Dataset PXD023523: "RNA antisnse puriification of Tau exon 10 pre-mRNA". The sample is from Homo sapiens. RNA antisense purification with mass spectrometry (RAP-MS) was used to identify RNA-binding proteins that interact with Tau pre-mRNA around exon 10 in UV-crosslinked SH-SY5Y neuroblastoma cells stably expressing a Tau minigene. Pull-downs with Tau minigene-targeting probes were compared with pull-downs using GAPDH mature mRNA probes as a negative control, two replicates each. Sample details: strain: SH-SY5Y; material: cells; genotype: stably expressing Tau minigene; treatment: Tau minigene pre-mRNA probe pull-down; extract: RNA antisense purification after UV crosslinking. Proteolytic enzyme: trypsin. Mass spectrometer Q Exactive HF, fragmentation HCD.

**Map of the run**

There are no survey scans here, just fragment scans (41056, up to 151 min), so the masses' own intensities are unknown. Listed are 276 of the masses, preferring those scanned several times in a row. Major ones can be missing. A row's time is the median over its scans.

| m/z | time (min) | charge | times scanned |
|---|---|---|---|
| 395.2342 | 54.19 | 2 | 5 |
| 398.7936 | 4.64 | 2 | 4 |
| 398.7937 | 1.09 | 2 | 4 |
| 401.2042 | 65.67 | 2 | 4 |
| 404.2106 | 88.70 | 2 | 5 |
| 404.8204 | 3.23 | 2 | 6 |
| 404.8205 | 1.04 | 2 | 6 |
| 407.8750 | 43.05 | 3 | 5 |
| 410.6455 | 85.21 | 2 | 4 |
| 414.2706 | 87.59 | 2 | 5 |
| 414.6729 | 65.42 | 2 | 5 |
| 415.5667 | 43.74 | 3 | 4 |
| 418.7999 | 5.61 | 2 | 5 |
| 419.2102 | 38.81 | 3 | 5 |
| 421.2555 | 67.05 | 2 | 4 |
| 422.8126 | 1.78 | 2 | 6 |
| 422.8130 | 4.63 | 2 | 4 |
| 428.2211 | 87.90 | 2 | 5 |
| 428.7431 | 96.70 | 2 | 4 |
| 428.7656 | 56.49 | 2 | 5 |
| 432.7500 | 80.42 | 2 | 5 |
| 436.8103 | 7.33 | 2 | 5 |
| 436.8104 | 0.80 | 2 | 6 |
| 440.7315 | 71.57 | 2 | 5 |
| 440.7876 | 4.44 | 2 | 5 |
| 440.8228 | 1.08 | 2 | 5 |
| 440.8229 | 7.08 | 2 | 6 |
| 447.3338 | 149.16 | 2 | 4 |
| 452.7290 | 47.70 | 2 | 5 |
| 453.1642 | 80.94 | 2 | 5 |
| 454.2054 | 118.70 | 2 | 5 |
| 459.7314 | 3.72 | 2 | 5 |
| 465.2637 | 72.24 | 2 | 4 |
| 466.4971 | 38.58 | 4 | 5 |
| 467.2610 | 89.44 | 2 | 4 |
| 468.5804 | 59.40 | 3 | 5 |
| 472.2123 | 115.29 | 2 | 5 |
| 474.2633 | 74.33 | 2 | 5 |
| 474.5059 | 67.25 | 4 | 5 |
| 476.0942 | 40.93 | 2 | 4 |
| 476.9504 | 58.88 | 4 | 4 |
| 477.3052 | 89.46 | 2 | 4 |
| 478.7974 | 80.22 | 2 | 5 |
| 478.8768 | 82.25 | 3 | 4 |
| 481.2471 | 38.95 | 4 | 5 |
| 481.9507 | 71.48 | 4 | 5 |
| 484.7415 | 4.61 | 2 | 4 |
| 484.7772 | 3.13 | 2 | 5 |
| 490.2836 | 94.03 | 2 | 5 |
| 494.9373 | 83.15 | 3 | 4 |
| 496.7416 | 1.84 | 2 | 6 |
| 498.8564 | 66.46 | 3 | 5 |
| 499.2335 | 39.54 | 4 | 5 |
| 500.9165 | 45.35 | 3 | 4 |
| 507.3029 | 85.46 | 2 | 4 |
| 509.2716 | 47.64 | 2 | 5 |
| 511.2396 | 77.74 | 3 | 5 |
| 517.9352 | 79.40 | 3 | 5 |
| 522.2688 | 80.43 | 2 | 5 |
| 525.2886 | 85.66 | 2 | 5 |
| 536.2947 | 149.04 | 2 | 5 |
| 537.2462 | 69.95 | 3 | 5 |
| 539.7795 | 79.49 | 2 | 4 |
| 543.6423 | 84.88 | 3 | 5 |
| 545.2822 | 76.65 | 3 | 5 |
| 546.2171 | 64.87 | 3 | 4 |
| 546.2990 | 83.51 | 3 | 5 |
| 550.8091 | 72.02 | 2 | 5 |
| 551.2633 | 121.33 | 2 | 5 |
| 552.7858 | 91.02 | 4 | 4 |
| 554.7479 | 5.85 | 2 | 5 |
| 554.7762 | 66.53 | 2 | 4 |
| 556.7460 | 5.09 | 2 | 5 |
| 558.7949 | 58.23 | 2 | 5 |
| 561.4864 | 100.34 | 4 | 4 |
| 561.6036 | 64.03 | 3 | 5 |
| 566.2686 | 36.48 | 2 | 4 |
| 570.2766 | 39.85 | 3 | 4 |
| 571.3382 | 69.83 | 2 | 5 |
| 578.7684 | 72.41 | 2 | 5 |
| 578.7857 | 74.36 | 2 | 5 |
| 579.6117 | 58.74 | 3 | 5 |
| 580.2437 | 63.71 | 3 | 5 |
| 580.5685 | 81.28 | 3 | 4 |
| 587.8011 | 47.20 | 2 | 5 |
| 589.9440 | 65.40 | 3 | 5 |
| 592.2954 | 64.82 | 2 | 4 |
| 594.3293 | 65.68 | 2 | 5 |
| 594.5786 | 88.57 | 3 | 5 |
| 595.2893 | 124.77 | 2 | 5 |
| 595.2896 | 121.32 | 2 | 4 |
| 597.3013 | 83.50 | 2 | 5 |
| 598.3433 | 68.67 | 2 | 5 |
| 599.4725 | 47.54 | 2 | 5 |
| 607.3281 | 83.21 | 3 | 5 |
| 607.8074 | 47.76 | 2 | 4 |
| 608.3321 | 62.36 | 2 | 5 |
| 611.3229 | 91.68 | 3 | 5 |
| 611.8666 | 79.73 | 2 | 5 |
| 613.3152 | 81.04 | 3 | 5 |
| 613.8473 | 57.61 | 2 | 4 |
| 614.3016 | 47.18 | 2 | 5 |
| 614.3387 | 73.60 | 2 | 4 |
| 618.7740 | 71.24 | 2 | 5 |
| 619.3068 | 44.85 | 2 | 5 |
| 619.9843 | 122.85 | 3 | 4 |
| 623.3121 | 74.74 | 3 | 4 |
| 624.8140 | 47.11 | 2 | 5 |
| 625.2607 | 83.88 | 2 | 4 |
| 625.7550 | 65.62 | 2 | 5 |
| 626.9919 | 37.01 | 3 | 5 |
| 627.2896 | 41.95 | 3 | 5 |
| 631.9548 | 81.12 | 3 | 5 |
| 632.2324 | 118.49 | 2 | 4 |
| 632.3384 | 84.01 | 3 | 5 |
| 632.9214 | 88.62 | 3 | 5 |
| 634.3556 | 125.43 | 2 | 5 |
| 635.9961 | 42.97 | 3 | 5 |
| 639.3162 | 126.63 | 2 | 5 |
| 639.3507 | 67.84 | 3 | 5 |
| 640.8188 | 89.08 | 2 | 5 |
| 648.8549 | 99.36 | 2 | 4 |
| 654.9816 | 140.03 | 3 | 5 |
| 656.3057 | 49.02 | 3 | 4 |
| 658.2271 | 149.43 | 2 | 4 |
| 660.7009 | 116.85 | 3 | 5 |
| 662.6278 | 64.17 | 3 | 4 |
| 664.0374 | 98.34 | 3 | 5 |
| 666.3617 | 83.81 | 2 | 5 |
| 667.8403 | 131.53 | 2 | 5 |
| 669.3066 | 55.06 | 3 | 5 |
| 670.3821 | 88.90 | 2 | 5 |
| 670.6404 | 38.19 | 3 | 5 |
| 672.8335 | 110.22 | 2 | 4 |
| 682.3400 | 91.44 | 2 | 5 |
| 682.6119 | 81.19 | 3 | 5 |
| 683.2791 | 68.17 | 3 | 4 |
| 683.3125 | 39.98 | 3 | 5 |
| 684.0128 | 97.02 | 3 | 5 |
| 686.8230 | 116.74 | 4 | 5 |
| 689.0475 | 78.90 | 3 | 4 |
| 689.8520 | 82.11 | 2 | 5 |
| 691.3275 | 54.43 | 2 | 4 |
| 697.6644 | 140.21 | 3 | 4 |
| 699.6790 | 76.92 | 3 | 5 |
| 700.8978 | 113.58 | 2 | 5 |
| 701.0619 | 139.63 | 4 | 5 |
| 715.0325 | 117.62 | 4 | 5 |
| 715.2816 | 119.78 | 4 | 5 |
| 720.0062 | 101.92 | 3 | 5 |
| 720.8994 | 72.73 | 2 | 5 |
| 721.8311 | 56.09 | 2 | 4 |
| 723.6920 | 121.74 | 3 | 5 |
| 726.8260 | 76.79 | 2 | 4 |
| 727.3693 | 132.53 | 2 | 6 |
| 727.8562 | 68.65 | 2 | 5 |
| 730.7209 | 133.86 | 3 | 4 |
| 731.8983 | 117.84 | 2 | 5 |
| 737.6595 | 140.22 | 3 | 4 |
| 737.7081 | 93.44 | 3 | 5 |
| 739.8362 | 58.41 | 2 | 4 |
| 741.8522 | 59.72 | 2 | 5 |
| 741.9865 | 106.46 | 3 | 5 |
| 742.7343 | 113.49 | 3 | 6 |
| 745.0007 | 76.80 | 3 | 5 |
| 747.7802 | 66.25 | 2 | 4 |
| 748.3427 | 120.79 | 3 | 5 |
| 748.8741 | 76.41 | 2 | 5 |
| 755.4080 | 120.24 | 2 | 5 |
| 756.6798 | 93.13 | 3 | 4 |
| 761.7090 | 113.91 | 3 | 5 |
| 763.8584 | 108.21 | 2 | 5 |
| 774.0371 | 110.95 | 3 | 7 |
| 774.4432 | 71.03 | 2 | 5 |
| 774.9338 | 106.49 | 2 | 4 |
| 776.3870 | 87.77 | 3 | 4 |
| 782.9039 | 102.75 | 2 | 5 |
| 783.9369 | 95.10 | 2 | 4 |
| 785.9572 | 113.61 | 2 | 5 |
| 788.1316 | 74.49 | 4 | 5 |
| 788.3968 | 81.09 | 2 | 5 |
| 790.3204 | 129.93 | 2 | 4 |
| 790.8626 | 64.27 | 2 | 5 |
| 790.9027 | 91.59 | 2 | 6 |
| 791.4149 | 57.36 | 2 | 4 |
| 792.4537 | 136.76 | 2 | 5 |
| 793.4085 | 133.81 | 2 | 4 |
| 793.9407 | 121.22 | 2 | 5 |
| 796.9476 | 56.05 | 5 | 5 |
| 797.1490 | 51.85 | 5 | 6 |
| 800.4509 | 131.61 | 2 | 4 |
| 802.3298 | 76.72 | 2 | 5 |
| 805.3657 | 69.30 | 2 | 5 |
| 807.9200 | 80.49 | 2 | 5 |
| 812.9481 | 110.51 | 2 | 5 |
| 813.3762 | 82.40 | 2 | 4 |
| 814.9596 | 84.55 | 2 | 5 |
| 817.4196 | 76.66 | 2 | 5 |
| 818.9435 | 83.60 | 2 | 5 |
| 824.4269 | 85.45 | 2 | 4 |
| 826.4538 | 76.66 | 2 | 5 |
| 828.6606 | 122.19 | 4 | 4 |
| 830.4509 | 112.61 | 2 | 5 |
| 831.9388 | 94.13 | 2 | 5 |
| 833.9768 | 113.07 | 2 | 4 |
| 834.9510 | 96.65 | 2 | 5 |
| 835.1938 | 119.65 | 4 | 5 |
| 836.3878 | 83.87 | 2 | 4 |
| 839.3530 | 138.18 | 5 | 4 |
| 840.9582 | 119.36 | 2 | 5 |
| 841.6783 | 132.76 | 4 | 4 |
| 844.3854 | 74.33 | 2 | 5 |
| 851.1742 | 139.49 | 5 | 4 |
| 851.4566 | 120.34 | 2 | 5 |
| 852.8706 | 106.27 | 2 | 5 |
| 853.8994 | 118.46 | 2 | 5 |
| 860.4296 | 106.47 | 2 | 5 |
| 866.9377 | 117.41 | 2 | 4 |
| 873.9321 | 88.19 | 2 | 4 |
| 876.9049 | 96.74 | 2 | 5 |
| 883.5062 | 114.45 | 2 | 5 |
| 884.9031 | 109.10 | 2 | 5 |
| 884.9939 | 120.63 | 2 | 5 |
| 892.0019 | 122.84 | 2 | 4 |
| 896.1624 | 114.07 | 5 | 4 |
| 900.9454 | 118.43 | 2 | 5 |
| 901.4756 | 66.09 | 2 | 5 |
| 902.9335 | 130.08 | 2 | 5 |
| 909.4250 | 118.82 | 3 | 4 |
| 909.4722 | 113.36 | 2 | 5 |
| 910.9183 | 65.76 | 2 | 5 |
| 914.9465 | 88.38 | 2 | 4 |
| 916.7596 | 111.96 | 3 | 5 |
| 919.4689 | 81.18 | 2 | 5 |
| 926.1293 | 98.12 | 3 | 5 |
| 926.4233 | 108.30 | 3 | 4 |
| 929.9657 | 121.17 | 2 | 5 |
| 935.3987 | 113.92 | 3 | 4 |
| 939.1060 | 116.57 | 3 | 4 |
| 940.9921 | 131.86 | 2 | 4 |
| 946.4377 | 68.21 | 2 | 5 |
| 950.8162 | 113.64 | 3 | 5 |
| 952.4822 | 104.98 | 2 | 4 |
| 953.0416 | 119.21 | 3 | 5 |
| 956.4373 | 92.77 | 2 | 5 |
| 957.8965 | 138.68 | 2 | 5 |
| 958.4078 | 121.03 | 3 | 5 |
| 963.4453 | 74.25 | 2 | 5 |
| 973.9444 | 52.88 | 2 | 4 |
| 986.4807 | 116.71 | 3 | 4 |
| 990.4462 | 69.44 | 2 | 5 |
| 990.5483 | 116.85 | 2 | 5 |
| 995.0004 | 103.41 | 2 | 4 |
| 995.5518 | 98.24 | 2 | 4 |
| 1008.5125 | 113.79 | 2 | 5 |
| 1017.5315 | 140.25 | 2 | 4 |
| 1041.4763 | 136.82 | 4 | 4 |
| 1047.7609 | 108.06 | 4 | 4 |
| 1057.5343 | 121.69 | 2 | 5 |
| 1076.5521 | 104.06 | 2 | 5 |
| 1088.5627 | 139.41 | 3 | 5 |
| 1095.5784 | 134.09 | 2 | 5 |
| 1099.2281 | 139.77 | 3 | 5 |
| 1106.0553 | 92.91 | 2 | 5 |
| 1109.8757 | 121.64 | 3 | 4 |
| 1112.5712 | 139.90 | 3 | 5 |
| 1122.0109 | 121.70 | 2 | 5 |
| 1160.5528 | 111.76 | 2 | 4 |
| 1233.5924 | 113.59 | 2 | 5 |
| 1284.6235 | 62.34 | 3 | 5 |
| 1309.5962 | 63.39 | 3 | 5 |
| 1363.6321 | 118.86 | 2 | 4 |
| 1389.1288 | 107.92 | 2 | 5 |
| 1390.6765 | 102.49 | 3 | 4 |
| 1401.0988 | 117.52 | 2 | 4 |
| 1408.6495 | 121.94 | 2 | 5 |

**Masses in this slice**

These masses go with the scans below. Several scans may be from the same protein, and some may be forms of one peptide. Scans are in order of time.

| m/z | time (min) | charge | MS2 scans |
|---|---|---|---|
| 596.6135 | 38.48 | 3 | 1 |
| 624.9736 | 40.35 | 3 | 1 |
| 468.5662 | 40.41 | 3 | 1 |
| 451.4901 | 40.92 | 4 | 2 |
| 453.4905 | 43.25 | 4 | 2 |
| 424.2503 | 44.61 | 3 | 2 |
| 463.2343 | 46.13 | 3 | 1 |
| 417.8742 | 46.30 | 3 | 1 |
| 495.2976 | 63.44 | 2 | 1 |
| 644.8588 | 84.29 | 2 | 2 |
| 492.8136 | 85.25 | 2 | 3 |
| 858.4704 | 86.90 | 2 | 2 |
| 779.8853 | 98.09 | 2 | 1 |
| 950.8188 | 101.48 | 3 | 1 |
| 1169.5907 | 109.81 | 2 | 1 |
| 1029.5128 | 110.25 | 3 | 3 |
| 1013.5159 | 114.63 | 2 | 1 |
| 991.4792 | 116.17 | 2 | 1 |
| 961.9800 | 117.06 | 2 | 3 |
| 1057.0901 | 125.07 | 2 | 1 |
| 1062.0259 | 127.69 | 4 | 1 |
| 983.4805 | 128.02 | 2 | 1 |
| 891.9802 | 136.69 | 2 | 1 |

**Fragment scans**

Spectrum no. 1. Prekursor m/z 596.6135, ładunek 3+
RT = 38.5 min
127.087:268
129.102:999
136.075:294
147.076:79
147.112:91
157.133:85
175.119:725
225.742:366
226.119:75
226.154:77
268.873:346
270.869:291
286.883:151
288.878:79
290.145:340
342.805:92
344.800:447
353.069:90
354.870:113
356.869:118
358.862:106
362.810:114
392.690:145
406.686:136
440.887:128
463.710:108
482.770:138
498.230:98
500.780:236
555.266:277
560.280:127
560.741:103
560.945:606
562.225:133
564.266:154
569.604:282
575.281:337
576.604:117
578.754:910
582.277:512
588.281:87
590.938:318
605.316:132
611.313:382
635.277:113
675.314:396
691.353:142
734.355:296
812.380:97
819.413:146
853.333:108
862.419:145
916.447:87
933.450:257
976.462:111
Ions assigned: 175.119 = y1; 406.686 = b6(2+); 463.710 = b7(2+); 498.230 = b4-CH4SO; 562.225 = b4; 575.281 = prec-CH4SO(3+); 588.281 = y4-NH3; 590.938 = prec-NH3(3+); 605.316 = y4; 611.313 = b5-CH4SO; 675.314 = b5; 734.355 = y5; 812.380 = b6; 862.419 = y6; 976.462 = y7
Ranked matches:
  RM(ox)EELHNQEMQK(carb)R (strong, 85%)
From: Splicing factor, proline- and glutamine-rich (SFPQ, P23246)

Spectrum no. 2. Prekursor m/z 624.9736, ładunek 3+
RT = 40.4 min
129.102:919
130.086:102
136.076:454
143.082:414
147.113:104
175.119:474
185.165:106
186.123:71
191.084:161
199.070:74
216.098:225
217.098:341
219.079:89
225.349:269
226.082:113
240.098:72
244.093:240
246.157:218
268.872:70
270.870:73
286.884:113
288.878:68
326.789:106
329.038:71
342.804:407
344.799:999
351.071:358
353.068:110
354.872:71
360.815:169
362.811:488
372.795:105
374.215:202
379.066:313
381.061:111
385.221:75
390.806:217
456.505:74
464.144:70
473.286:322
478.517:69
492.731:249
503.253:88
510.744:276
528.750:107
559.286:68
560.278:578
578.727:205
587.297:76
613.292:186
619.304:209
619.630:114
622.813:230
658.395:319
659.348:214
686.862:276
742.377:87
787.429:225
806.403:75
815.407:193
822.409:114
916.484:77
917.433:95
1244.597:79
Ions assigned: 175.119 = y1; 216.098 = a2; 226.082 = b2-H2O; 244.093 = b2; 374.215 = y3; 385.221 = y7-H2O(2+); 473.286 = y4; 587.297 = y10(2+); 619.304 = prec-NH3(3+); 622.813 = y11(2+); 658.395 = y6; 686.862 = y12(2+); 742.377 = y13-NH3(2+); 806.403 = y14-H2O(2+); 815.407 = y14(2+); 916.484 = y8
Ranked matches:
  NEEQKAEQEEGKVAQR (very strong, 99%)
From: Pinin (PNN, Q9H307)

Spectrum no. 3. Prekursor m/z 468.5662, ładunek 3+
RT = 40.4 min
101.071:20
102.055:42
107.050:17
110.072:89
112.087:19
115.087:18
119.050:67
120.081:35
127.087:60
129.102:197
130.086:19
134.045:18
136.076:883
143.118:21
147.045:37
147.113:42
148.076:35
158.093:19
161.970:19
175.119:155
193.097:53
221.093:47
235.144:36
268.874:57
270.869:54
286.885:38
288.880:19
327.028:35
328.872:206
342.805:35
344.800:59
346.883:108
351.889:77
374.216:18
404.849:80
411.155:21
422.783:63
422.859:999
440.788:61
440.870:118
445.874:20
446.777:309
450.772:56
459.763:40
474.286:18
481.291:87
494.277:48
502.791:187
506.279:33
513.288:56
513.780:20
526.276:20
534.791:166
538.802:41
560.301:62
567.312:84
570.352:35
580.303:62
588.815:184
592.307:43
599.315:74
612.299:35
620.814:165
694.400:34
Ions assigned: 112.087 = imm R-NH3; 136.076 = imm Y; 158.093 = y1-NH3; 175.119 = y1; 193.097 = a2; 221.093 = b2; 502.791 = y9-CH4SO(2+); 506.279 = y8(2+); 526.276 = y9-NH3(2+); 534.791 = y9(2+); 560.301 = y10-CH4SO(2+); 588.815 = y11-CH4SO(2+); 592.307 = y10(2+); 612.299 = y11-NH3(2+); 620.814 = y11(2+); 694.400 = y6-CH4SO
Ranked matches:
  YGDGPRPPK(carb)M(ox)AR (very weak, 35%)
From: ATP-dependent RNA helicase A (DHX9, Q08211), if the peptide is right

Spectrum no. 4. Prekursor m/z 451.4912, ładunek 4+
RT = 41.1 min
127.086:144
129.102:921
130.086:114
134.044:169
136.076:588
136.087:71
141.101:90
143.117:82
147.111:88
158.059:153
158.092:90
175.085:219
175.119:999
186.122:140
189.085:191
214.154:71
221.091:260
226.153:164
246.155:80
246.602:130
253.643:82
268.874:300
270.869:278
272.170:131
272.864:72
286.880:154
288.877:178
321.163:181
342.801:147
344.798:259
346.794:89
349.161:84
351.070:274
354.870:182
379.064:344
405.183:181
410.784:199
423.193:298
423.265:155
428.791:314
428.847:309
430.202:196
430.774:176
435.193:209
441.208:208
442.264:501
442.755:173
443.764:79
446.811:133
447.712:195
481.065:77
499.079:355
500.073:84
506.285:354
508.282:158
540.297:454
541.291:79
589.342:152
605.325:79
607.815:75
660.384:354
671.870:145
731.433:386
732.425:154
Ions assigned: 127.086 = a2; 158.092 = y1-NH3; 175.119 = y1; 253.643 = y4(2+); 349.161 = int(PGGH); 405.183 = b6-H2O; 423.193 = b6; 506.285 = y4; 540.297 = y10(2+); 731.433 = y6
Ranked matches:
  PGGGPGLSTPGGHPKPPHR (weak, 60%)
From: Splicing factor, proline- and glutamine-rich (SFPQ, P23246), if the peptide is right

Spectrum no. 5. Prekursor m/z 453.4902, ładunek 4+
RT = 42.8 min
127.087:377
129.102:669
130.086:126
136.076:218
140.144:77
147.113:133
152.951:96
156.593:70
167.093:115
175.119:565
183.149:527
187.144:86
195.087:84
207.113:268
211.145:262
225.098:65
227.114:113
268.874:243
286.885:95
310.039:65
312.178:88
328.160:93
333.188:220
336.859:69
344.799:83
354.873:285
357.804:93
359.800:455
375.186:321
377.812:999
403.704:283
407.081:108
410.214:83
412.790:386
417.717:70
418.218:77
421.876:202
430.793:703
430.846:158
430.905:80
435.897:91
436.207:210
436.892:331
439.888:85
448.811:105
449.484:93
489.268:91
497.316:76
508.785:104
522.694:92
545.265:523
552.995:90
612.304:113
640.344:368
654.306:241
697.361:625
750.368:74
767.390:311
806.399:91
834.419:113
Ions assigned: 156.593 = y2(2+); 175.119 = y1; 227.114 = b2-NH3; 312.178 = y2; 417.717 = b8(2+); 489.268 = y8(2+); 640.344 = b6; 654.306 = y5; 697.361 = b7; 750.368 = y6-NH3; 767.390 = y6; 834.419 = b8
Ranked matches:
  SRPLAN(deam)GHPILNNNHR (strong, 85%)
From: Ceramide synthase 2 (CERS2, Q96G23)

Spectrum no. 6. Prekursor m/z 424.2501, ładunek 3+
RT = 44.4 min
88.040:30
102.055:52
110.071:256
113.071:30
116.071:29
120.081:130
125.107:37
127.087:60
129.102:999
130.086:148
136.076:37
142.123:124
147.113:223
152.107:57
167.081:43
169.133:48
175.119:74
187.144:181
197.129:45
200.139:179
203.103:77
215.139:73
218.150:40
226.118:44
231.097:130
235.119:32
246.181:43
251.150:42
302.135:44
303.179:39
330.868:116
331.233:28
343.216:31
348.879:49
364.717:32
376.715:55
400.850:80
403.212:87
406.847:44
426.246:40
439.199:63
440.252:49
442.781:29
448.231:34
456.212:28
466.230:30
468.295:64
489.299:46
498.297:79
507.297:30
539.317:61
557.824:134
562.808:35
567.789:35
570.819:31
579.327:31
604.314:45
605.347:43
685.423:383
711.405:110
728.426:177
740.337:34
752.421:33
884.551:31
Ions assigned: -
Ranked matches: no confident match

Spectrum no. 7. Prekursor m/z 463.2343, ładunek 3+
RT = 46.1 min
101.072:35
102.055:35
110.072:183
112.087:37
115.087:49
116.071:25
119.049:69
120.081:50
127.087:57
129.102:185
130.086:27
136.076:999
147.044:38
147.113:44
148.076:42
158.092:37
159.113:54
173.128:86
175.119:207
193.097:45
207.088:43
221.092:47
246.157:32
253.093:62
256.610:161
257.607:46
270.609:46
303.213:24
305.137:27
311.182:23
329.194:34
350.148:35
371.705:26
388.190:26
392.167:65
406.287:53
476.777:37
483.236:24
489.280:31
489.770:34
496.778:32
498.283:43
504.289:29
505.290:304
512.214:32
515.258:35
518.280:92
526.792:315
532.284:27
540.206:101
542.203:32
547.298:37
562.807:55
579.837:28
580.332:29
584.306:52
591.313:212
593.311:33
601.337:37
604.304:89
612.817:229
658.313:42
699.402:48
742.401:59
Ions assigned: 112.087 = imm R-NH3; 136.076 = imm Y; 158.092 = y1-NH3; 175.119 = y1; 193.097 = a2; 221.092 = b2; 246.157 = y2; 311.182 = int(GPR); 371.705 = y6(2+); 489.770 = y8-NH3(2+); 498.283 = y8(2+); 518.280 = y9-NH3(2+); 526.792 = y9(2+); 584.306 = y10(2+); 604.304 = y11-NH3(2+); 612.817 = y11(2+); 742.401 = y6
Ranked matches:
  YGDGPRPPK(carb)MAR (moderate, 75%)
From: ATP-dependent RNA helicase A (DHX9, Q08211), if the peptide is right

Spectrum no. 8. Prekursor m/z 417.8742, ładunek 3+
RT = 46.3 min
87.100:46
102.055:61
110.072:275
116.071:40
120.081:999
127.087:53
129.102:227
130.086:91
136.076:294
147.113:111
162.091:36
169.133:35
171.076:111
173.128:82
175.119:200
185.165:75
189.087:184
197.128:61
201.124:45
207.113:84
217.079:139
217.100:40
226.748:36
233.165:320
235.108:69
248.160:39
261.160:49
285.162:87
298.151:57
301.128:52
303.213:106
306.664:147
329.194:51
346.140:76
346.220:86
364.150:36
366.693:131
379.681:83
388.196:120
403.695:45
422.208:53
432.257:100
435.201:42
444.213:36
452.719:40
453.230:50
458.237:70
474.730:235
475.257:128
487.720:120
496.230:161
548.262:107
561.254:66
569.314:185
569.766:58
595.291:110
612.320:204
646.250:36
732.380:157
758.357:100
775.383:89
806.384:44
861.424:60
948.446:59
Ions assigned: 102.055 = imm E; 110.072 = imm H; 120.081 = imm F; 136.076 = imm Y; 175.119 = y1; 207.113 = int(FS-CO); 233.165 = a2; 235.108 = int(FS); 261.160 = b2; 298.151 = y4-NH3(2+); 301.128 = int(YH); 306.664 = y4(2+); 329.194 = y2-NH3; 346.140 = int(FSE-H2O); 346.220 = y2; 364.150 = int(FSE); 379.681 = y5-NH3(2+); 388.196 = y5(2+); 452.719 = y6(2+); 458.237 = y3-NH3; 475.257 = y3; 487.720 = y7-NH3(2+); 496.230 = y7(2+); 561.254 = y8-NH3(2+); 569.766 = y8(2+); 595.291 = y4-NH3; 612.320 = y4; 758.357 = y5-NH3; 775.383 = y5
Ranked matches:
  LFSEYHEK(carb)R (strong, 90%)
From: Haloacid dehalogenase-like hydrolase domain-containing 5 (HDHD5, Q9BXW7)

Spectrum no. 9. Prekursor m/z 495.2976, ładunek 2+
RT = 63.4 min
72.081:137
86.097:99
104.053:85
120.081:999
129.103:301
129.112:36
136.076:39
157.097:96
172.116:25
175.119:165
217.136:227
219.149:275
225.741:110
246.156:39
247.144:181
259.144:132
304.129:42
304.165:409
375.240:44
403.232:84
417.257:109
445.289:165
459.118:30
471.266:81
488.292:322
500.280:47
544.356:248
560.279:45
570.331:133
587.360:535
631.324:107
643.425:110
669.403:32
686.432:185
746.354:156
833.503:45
Ions assigned: 72.081 = imm V; 120.081 = imm F; 129.103 = a2; 129.112 = imm R; 157.097 = b2; 175.119 = y1; 219.149 = int(VF-CO); 247.144 = int(VF); 304.165 = b3; 375.240 = a4; 403.232 = b4; 417.257 = y3; 471.266 = y4-NH3; 488.292 = y4; 570.331 = y5-NH3; 587.360 = y5; 669.403 = y6-NH3; 686.432 = y6; 833.503 = y7
Ranked matches:
  GVFVVAAK(carb)R (strong, 85%)
From: 3-ketoacyl-CoA thiolase, mitochondrial (ACAA2, P42765)

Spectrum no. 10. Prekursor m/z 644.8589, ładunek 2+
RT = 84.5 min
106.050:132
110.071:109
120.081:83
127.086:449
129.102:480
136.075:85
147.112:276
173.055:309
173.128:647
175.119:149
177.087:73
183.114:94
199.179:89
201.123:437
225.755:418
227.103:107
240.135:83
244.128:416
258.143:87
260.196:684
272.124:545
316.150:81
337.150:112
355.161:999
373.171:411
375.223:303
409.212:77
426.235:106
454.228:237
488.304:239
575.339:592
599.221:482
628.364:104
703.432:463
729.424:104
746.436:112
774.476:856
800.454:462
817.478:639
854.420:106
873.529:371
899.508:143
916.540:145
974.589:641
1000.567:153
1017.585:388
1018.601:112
Ions assigned: 129.102 = y1-H2O; 147.112 = y1; 173.055 = b2; 173.128 = int(VT-CO); 183.114 = int(VT-H2O); 201.123 = int(VT); 240.135 = int(GVT-H2O); 244.128 = a3; 258.143 = int(GVT); 260.196 = y2; 272.124 = b3; 316.150 = int(SID); 355.161 = b4-H2O; 373.171 = b4; 375.223 = y3; 454.228 = b5-H2O; 488.304 = y4; 575.339 = y5; 746.436 = y6; 800.454 = y7-NH3; 817.478 = y7; 899.508 = y8-NH3; 916.540 = y8; 1000.567 = y9-NH3; 1017.585 = y9
Ranked matches:
  DGVTVAK(carb)SIDLK (strong, 90%)
From: 60 kDa heat shock protein, mitochondrial (HSPD1, P10809)

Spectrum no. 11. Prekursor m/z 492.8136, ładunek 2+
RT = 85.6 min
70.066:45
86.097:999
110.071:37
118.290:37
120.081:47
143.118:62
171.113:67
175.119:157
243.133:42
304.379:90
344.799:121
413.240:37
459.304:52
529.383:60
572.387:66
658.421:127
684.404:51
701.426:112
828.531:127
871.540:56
Ions assigned: 86.097 = imm L/I; 143.118 = a2; 171.113 = b2; 175.119 = y1; 243.133 = int(IE); 413.240 = b4; 459.304 = y3; 572.387 = y4; 684.404 = y5-NH3; 701.426 = y5; 871.540 = y7
Ranked matches:
  IGIEIIK(carb)R (strong, 85%)
From: 60 kDa heat shock protein, mitochondrial (HSPD1, P10809)

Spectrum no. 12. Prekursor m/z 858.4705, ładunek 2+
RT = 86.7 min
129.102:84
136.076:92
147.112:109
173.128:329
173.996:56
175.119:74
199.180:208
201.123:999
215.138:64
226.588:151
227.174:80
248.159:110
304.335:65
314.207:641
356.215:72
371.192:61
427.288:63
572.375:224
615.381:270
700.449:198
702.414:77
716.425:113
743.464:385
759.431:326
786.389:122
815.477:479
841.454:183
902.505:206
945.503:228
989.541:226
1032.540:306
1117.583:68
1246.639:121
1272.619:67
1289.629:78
Ions assigned: 129.102 = y1-H2O; 147.112 = y1; 173.128 = a2; 199.180 = int(II-CO); 201.123 = b2; 227.174 = int(II); 248.159 = y2; 314.207 = b3; 356.215 = int(IIE); 371.192 = int(IEQ); 427.288 = b4; 615.381 = y5; 702.414 = y6; 759.431 = y7; 945.503 = y8; 1032.540 = y9; 1272.619 = y11-NH3; 1289.629 = y11
Ranked matches:
  TVIIEQSWGSPK(carb)VTK (strong, 85%)
From: 60 kDa heat shock protein, mitochondrial (HSPD1, P10809)

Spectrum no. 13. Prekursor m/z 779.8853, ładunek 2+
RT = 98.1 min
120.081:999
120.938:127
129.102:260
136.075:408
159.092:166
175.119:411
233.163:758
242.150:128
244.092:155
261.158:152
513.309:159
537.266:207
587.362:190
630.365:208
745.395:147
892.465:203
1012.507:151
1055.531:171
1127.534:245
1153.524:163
Ions assigned: 120.081 = imm F; 136.075 = imm Y; 175.119 = y1; 233.163 = a2; 242.150 = int(LQ); 244.092 = int(QD); 261.158 = b2; 630.365 = y5; 745.395 = y6; 892.465 = y7; 1055.531 = y8; 1153.524 = y9-NH3
Ranked matches:
  FLQDYFDGNLK(carb)R (moderate, 80%)
From: Protein disulfide-isomerase A3 (PDIA3, P30101), if the peptide is right

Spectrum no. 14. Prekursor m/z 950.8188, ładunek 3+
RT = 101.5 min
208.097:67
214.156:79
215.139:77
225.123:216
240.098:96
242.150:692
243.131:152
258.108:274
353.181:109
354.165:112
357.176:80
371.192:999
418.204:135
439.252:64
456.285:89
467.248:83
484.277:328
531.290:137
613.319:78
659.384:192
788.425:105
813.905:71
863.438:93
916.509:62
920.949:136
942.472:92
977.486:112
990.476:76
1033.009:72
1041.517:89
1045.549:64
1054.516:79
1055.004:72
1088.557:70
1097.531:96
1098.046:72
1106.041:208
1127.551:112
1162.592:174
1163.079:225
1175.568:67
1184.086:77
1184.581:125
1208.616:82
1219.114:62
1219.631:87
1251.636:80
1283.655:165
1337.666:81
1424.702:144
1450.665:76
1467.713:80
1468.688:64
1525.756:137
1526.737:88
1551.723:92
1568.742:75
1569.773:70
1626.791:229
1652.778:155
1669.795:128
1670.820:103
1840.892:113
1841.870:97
Ions assigned: -
Ranked matches: unidentified

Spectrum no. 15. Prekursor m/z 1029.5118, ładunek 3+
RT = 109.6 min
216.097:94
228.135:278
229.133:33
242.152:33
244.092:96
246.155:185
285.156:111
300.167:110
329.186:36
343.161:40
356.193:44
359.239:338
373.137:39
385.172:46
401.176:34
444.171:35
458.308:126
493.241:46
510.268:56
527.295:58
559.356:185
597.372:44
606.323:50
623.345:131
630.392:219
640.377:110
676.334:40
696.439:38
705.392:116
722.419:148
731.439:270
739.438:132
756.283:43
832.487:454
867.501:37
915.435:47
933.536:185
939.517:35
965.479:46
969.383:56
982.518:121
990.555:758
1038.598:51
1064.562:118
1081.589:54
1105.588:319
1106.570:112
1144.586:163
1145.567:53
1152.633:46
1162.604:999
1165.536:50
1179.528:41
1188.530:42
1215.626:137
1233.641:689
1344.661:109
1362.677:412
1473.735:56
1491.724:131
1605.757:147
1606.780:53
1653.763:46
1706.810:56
Ions assigned: 216.097 = int(NT); 228.135 = b2; 244.092 = int(QD); 246.155 = y2; 285.156 = b3; 300.167 = int(GAK(carb)); 343.161 = int(VQD); 356.193 = b4; 359.239 = y3; 373.137 = int(NEE); 401.176 = int(ANNT); 444.171 = int(NEEA); 458.308 = y4; 510.268 = b5-NH3; 527.295 = b5; 559.356 = y5; 623.345 = b6-NH3; 630.392 = y6; 640.377 = b6; 722.419 = b7-NH3; 731.439 = y7; 739.438 = b7; 832.487 = y8; 867.501 = b8; 933.536 = y9; 982.518 = b9; 990.555 = y10; 1064.562 = b10-NH3; 1081.589 = b10; 1105.588 = y11; 1144.586 = y12-H2O; 1145.567 = y12-NH3; 1152.633 = b11; 1162.604 = y12; 1165.536 = y23-H2O(2+); 1215.626 = y13-H2O; 1233.641 = y13; 1344.661 = y14-H2O; 1362.677 = y14; 1491.724 = y15; 1605.757 = y16; 1706.810 = y17
Ranked matches:
  NIGAK(carb)LVQDVANNTNEEAGDGTTTATVLAR (strong, 90%)
From: 60 kDa heat shock protein, mitochondrial (HSPD1, P10809)

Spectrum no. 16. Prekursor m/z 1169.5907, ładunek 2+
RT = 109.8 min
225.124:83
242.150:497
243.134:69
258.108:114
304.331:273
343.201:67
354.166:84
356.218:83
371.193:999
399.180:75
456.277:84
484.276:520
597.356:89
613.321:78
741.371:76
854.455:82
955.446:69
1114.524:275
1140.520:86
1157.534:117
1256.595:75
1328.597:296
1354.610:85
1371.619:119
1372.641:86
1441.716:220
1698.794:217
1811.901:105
Ions assigned: 225.124 = b2-NH3; 242.150 = b2; 243.134 = int(EI); 258.108 = int(QE); 343.201 = a3; 354.166 = b3-NH3; 356.218 = int(EII); 371.193 = b3; 484.276 = b4; 597.356 = b5; 854.455 = b7; 955.446 = y7; 1140.520 = y9-NH3; 1157.534 = y9; 1256.595 = y10; 1354.610 = y11-NH3; 1371.619 = y11
Ranked matches:
  IQEIIEQLDVTTSEYEK(carb)EK (moderate, 80%)
From: 60 kDa heat shock protein, mitochondrial (HSPD1, P10809), if the peptide is right

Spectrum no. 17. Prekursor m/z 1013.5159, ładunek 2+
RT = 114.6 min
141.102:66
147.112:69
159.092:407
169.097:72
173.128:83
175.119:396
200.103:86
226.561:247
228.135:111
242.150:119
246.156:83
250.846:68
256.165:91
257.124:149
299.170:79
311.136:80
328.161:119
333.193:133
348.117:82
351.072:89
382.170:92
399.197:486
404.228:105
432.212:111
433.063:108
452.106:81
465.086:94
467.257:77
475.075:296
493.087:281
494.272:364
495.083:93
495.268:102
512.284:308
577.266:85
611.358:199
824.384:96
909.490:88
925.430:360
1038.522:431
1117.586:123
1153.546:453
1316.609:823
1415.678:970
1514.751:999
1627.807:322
Ions assigned: 175.119 = y1; 200.103 = int(AQ); 246.156 = y2; 256.165 = int(AAI); 257.124 = b3; 311.136 = b4-NH3; 328.161 = b4; 382.170 = b5-NH3; 399.197 = b5; 494.272 = y4; 512.284 = b6; 611.358 = b7; 824.384 = y7; 925.430 = y8; 1038.522 = y9; 1153.546 = y10; 1316.609 = y11; 1415.678 = y12; 1514.751 = y13
Ranked matches:
  GAQAAIVVYDITNTDTFAR (very strong, 99%)
From: Ras-related protein Rab-5C (RAB5C, P51148)

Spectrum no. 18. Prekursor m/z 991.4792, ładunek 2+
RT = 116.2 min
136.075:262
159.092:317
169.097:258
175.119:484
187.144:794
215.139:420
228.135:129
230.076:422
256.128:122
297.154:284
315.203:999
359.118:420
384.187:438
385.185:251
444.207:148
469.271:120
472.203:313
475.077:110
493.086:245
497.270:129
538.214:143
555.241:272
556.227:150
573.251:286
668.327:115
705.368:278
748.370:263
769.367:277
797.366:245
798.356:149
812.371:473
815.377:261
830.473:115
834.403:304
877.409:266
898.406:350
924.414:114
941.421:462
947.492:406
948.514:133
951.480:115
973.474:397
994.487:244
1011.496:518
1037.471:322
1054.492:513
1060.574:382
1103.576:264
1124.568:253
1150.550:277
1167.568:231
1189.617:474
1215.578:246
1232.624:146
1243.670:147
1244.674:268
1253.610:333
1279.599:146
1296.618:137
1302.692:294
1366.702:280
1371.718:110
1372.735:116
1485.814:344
Ions assigned: 175.119 = y1; 187.144 = a2; 215.139 = b2; 359.118 = int(NDE); 444.207 = b4; 472.203 = int(LNDE); 555.241 = b5-H2O; 556.227 = b5-NH3; 573.251 = b5; 668.327 = b6-H2O; 705.368 = y11(2+); 748.370 = y6-CH4SO; 797.366 = b7-H2O; 798.356 = b7-NH3; 812.371 = y6; 815.377 = b7; 877.409 = y7-CH4SO; 941.421 = y7; 1037.471 = y8-NH3; 1054.492 = y8; 1103.576 = y9-CH4SO; 1150.550 = y9-NH3; 1167.568 = y9; 1232.624 = y10-CH4SO; 1279.599 = y10-NH3; 1296.618 = y10
Ranked matches:
  TLNDELEIIEGM(ox)K(carb)FDR (weak, 55%)
From: 60 kDa heat shock protein, mitochondrial (HSPD1, P10809), if the peptide is right

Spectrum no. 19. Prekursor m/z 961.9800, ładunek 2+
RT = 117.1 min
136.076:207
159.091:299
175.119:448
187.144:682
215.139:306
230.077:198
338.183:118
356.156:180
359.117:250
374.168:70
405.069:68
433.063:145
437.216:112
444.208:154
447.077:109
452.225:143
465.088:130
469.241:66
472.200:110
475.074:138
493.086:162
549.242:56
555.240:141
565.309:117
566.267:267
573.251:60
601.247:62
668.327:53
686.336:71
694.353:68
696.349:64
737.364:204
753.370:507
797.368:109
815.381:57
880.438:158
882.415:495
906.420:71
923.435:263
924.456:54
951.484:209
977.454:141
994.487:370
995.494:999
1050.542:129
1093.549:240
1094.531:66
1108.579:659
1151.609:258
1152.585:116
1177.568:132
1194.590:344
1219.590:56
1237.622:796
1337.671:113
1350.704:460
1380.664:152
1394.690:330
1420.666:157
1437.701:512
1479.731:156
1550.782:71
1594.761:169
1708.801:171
Ions assigned: 175.119 = y1; 187.144 = a2; 215.139 = b2; 230.077 = int(ND); 359.117 = int(NDE); 437.216 = y3; 444.208 = b4; 472.200 = int(LNDE); 555.240 = b5-H2O; 565.309 = y4; 573.251 = b5; 668.327 = b6-H2O; 686.336 = b6; 696.349 = y5; 753.370 = y6; 797.368 = b7-H2O; 815.381 = b7; 882.415 = y7; 995.494 = y8; 1108.579 = y9; 1152.585 = b10-H2O; 1237.622 = y10; 1350.704 = y11; 1594.761 = y13; 1708.801 = y14
Ranked matches:
  TLNDELEIIEGMKFDR (very strong, 99%)
From: 60 kDa heat shock protein, mitochondrial (HSPD1, P10809)

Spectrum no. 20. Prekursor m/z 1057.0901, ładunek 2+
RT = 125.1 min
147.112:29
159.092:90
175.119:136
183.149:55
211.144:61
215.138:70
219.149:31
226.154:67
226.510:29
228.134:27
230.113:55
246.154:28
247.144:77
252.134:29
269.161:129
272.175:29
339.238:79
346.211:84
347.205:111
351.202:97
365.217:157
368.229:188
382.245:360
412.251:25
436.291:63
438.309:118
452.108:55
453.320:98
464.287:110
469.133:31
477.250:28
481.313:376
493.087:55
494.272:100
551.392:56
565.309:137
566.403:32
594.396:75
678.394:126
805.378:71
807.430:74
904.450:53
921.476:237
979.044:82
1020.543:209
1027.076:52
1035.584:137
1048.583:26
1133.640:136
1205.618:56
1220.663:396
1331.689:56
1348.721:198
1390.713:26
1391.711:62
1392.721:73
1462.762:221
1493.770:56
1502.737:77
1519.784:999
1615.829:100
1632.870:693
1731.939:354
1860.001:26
Ions assigned: 175.119 = y1; 183.149 = a2; 211.144 = b2; 246.154 = y2; 269.161 = int(PK(carb)); 347.205 = y3; 365.217 = b3-NH3; 368.229 = int(PK(carb)V); 382.245 = b3; 453.320 = a4; 464.287 = b4-NH3; 477.250 = y4-NH3; 481.313 = b4; 494.272 = y4; 565.309 = y5; 566.403 = a5; 594.396 = b5; 678.394 = y6; 807.430 = y7; 904.450 = y8-NH3; 921.476 = y8; 1020.543 = y9; 1048.583 = prec-NH3(2+); 1133.640 = y10; 1220.663 = y11; 1331.689 = y12-NH3; 1348.721 = y12; 1462.762 = y13; 1519.784 = y14; 1615.829 = y15-NH3; 1632.870 = y15; 1731.939 = y16
Ranked matches:
  LPK(carb)VIGNQSLVNELAFTAR (strong, 85%)
From: Delta(3,5)-Delta(2,4)-dienoyl-CoA isomerase, mitochondrial (ECH1, Q13011)

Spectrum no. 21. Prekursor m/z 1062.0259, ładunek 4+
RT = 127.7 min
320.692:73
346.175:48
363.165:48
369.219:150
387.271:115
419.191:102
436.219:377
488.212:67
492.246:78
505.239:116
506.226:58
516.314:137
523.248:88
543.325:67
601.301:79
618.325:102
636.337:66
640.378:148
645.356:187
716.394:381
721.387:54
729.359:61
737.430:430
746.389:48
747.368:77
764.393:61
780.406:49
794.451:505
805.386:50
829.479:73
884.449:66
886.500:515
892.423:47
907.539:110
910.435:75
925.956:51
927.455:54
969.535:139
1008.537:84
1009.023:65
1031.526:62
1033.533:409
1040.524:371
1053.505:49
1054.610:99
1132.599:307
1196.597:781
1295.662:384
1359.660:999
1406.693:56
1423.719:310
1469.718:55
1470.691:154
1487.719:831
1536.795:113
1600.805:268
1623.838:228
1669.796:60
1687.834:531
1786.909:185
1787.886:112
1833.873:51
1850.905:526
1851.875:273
Ions assigned: -
Ranked matches: no confident match

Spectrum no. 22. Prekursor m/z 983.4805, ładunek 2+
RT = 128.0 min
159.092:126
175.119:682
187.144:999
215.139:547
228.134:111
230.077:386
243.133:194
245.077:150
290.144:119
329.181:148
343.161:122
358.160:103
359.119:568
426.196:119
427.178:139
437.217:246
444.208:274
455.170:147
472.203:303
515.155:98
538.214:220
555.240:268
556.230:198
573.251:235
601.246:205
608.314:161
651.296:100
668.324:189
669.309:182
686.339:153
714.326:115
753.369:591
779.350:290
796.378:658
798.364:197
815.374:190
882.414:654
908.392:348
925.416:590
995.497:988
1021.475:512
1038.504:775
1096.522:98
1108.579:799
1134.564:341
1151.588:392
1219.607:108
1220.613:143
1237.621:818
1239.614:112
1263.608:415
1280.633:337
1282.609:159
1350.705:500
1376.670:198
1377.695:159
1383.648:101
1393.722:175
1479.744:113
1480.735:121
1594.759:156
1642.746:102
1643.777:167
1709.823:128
Against scan 19, this peptide measures about 43.00 Da heavier. Recurring here: that scan's b2, b4, b5, b6, b7, y1 and y3. Moved by the same mass: scan 19's y4 to 608.314, y6 to 796.378, y7 to 925.416, y8 to 1038.504, y9 to 1151.588.
Ions assigned: 175.119 = y1; 187.144 = a2; 215.139 = b2; 228.134 = int(LN); 230.077 = int(ND); 243.133 = int(EL); 245.077 = int(DE); 290.144 = y2; 329.181 = b3; 343.161 = int(LND); 358.160 = int(DEL); 359.119 = int(NDE); 426.196 = b4-H2O; 427.178 = b4-NH3; 437.217 = y3; 444.208 = b4; 472.203 = int(LNDE); 555.240 = b5-H2O; 556.230 = b5-NH3; 573.251 = b5; 608.314 = y4; 668.324 = b6-H2O; 669.309 = b6-NH3; 686.339 = b6; 753.369 = y12-NH3(2+); 779.350 = y6-NH3; 796.378 = y6; 815.374 = b7; 908.392 = y7-NH3; 925.416 = y7; 1021.475 = y8-NH3; 1038.504 = y8; 1134.564 = y9-NH3; 1151.588 = y9; 1263.608 = y10-NH3; 1280.633 = y10; 1393.722 = y11
Ranked matches:
  TLNDELEIIEGMK(carb)FDR (strong, 90%)
From: 60 kDa heat shock protein, mitochondrial (HSPD1, P10809)

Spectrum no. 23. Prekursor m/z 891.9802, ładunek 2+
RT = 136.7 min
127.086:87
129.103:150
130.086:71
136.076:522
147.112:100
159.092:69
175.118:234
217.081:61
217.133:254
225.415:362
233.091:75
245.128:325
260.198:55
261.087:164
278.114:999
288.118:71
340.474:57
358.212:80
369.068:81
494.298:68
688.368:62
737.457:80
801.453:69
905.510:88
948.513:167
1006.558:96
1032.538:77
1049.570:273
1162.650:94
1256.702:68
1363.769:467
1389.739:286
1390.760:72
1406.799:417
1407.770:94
Ions assigned: 136.076 = imm Y; 175.118 = y1; 217.133 = int(PF-CO); 245.128 = int(PF); 261.087 = b2-NH3; 278.114 = b2; 358.212 = int(PFL); 688.368 = y5; 801.453 = y6; 948.513 = y7; 1032.538 = y8-NH3; 1049.570 = y8; 1162.650 = y9; 1389.739 = y11-NH3
Ranked matches:
  YNVPFLTFINK(carb)LDR (strong, 85%)
From: Elongation factor G, mitochondrial (GFM1, Q96RP9)

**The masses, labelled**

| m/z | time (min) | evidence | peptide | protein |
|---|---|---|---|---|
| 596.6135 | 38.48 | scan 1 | RM(ox)EELHNQEMQK(carb)R | SFPQ |
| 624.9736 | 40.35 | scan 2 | NEEQKAEQEEGKVAQR | PNN |
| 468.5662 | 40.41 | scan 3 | YGDGPRPPK(carb)M(ox)AR (only a guess) | DHX9, if the peptide is right |
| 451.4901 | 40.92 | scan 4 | PGGGPGLSTPGGHPKPPHR (uncertain) | SFPQ, if the peptide is right |
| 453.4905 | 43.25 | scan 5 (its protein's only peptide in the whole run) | SRPLAN(deam)GHPILNNNHR | CERS2 (rests on one peptide) |
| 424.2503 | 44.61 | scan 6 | unlabelled | - |
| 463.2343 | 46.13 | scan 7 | YGDGPRPPK(carb)MAR (uncertain) | DHX9, if the peptide is right |
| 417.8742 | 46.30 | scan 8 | LFSEYHEK(carb)R | HDHD5 |
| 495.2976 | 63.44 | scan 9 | GVFVVAAK(carb)R | ACAA2 |
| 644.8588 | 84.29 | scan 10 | DGVTVAK(carb)SIDLK | HSPD1 |
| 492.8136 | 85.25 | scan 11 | IGIEIIK(carb)R | HSPD1 |
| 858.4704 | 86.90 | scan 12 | TVIIEQSWGSPK(carb)VTK | HSPD1 |
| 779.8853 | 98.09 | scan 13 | FLQDYFDGNLK(carb)R (uncertain) | PDIA3, if the peptide is right |
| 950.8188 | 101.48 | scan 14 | unlabelled | - |
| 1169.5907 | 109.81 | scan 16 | IQEIIEQLDVTTSEYEK(carb)EK (uncertain) | HSPD1, if the peptide is right |
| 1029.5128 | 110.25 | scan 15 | NIGAK(carb)LVQDVANNTNEEAGDGTTTATVLAR | HSPD1 |
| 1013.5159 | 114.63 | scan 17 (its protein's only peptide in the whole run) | GAQAAIVVYDITNTDTFAR | RAB5C (rests on one peptide) |
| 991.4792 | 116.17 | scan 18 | TLNDELEIIEGM(ox)K(carb)FDR (uncertain) | HSPD1, if the peptide is right |
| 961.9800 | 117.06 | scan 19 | TLNDELEIIEGMKFDR | HSPD1 |
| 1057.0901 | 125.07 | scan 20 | LPK(carb)VIGNQSLVNELAFTAR | ECH1 |
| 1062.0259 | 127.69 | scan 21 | unlabelled | - |
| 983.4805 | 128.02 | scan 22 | TLNDELEIIEGMK(carb)FDR | HSPD1 |
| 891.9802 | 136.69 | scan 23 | YNVPFLTFINK(carb)LDR | GFM1 |

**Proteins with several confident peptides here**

- Scans 10, 11, 12, 15, 19 and 22: 5 peptides of 60 kDa heat shock protein, mitochondrial (HSPD1, P10809). These scans cover residues 61-87, 92-121, 206-221 and 463-470 of its 573 residues. Scans 16 and 18 may belong here too.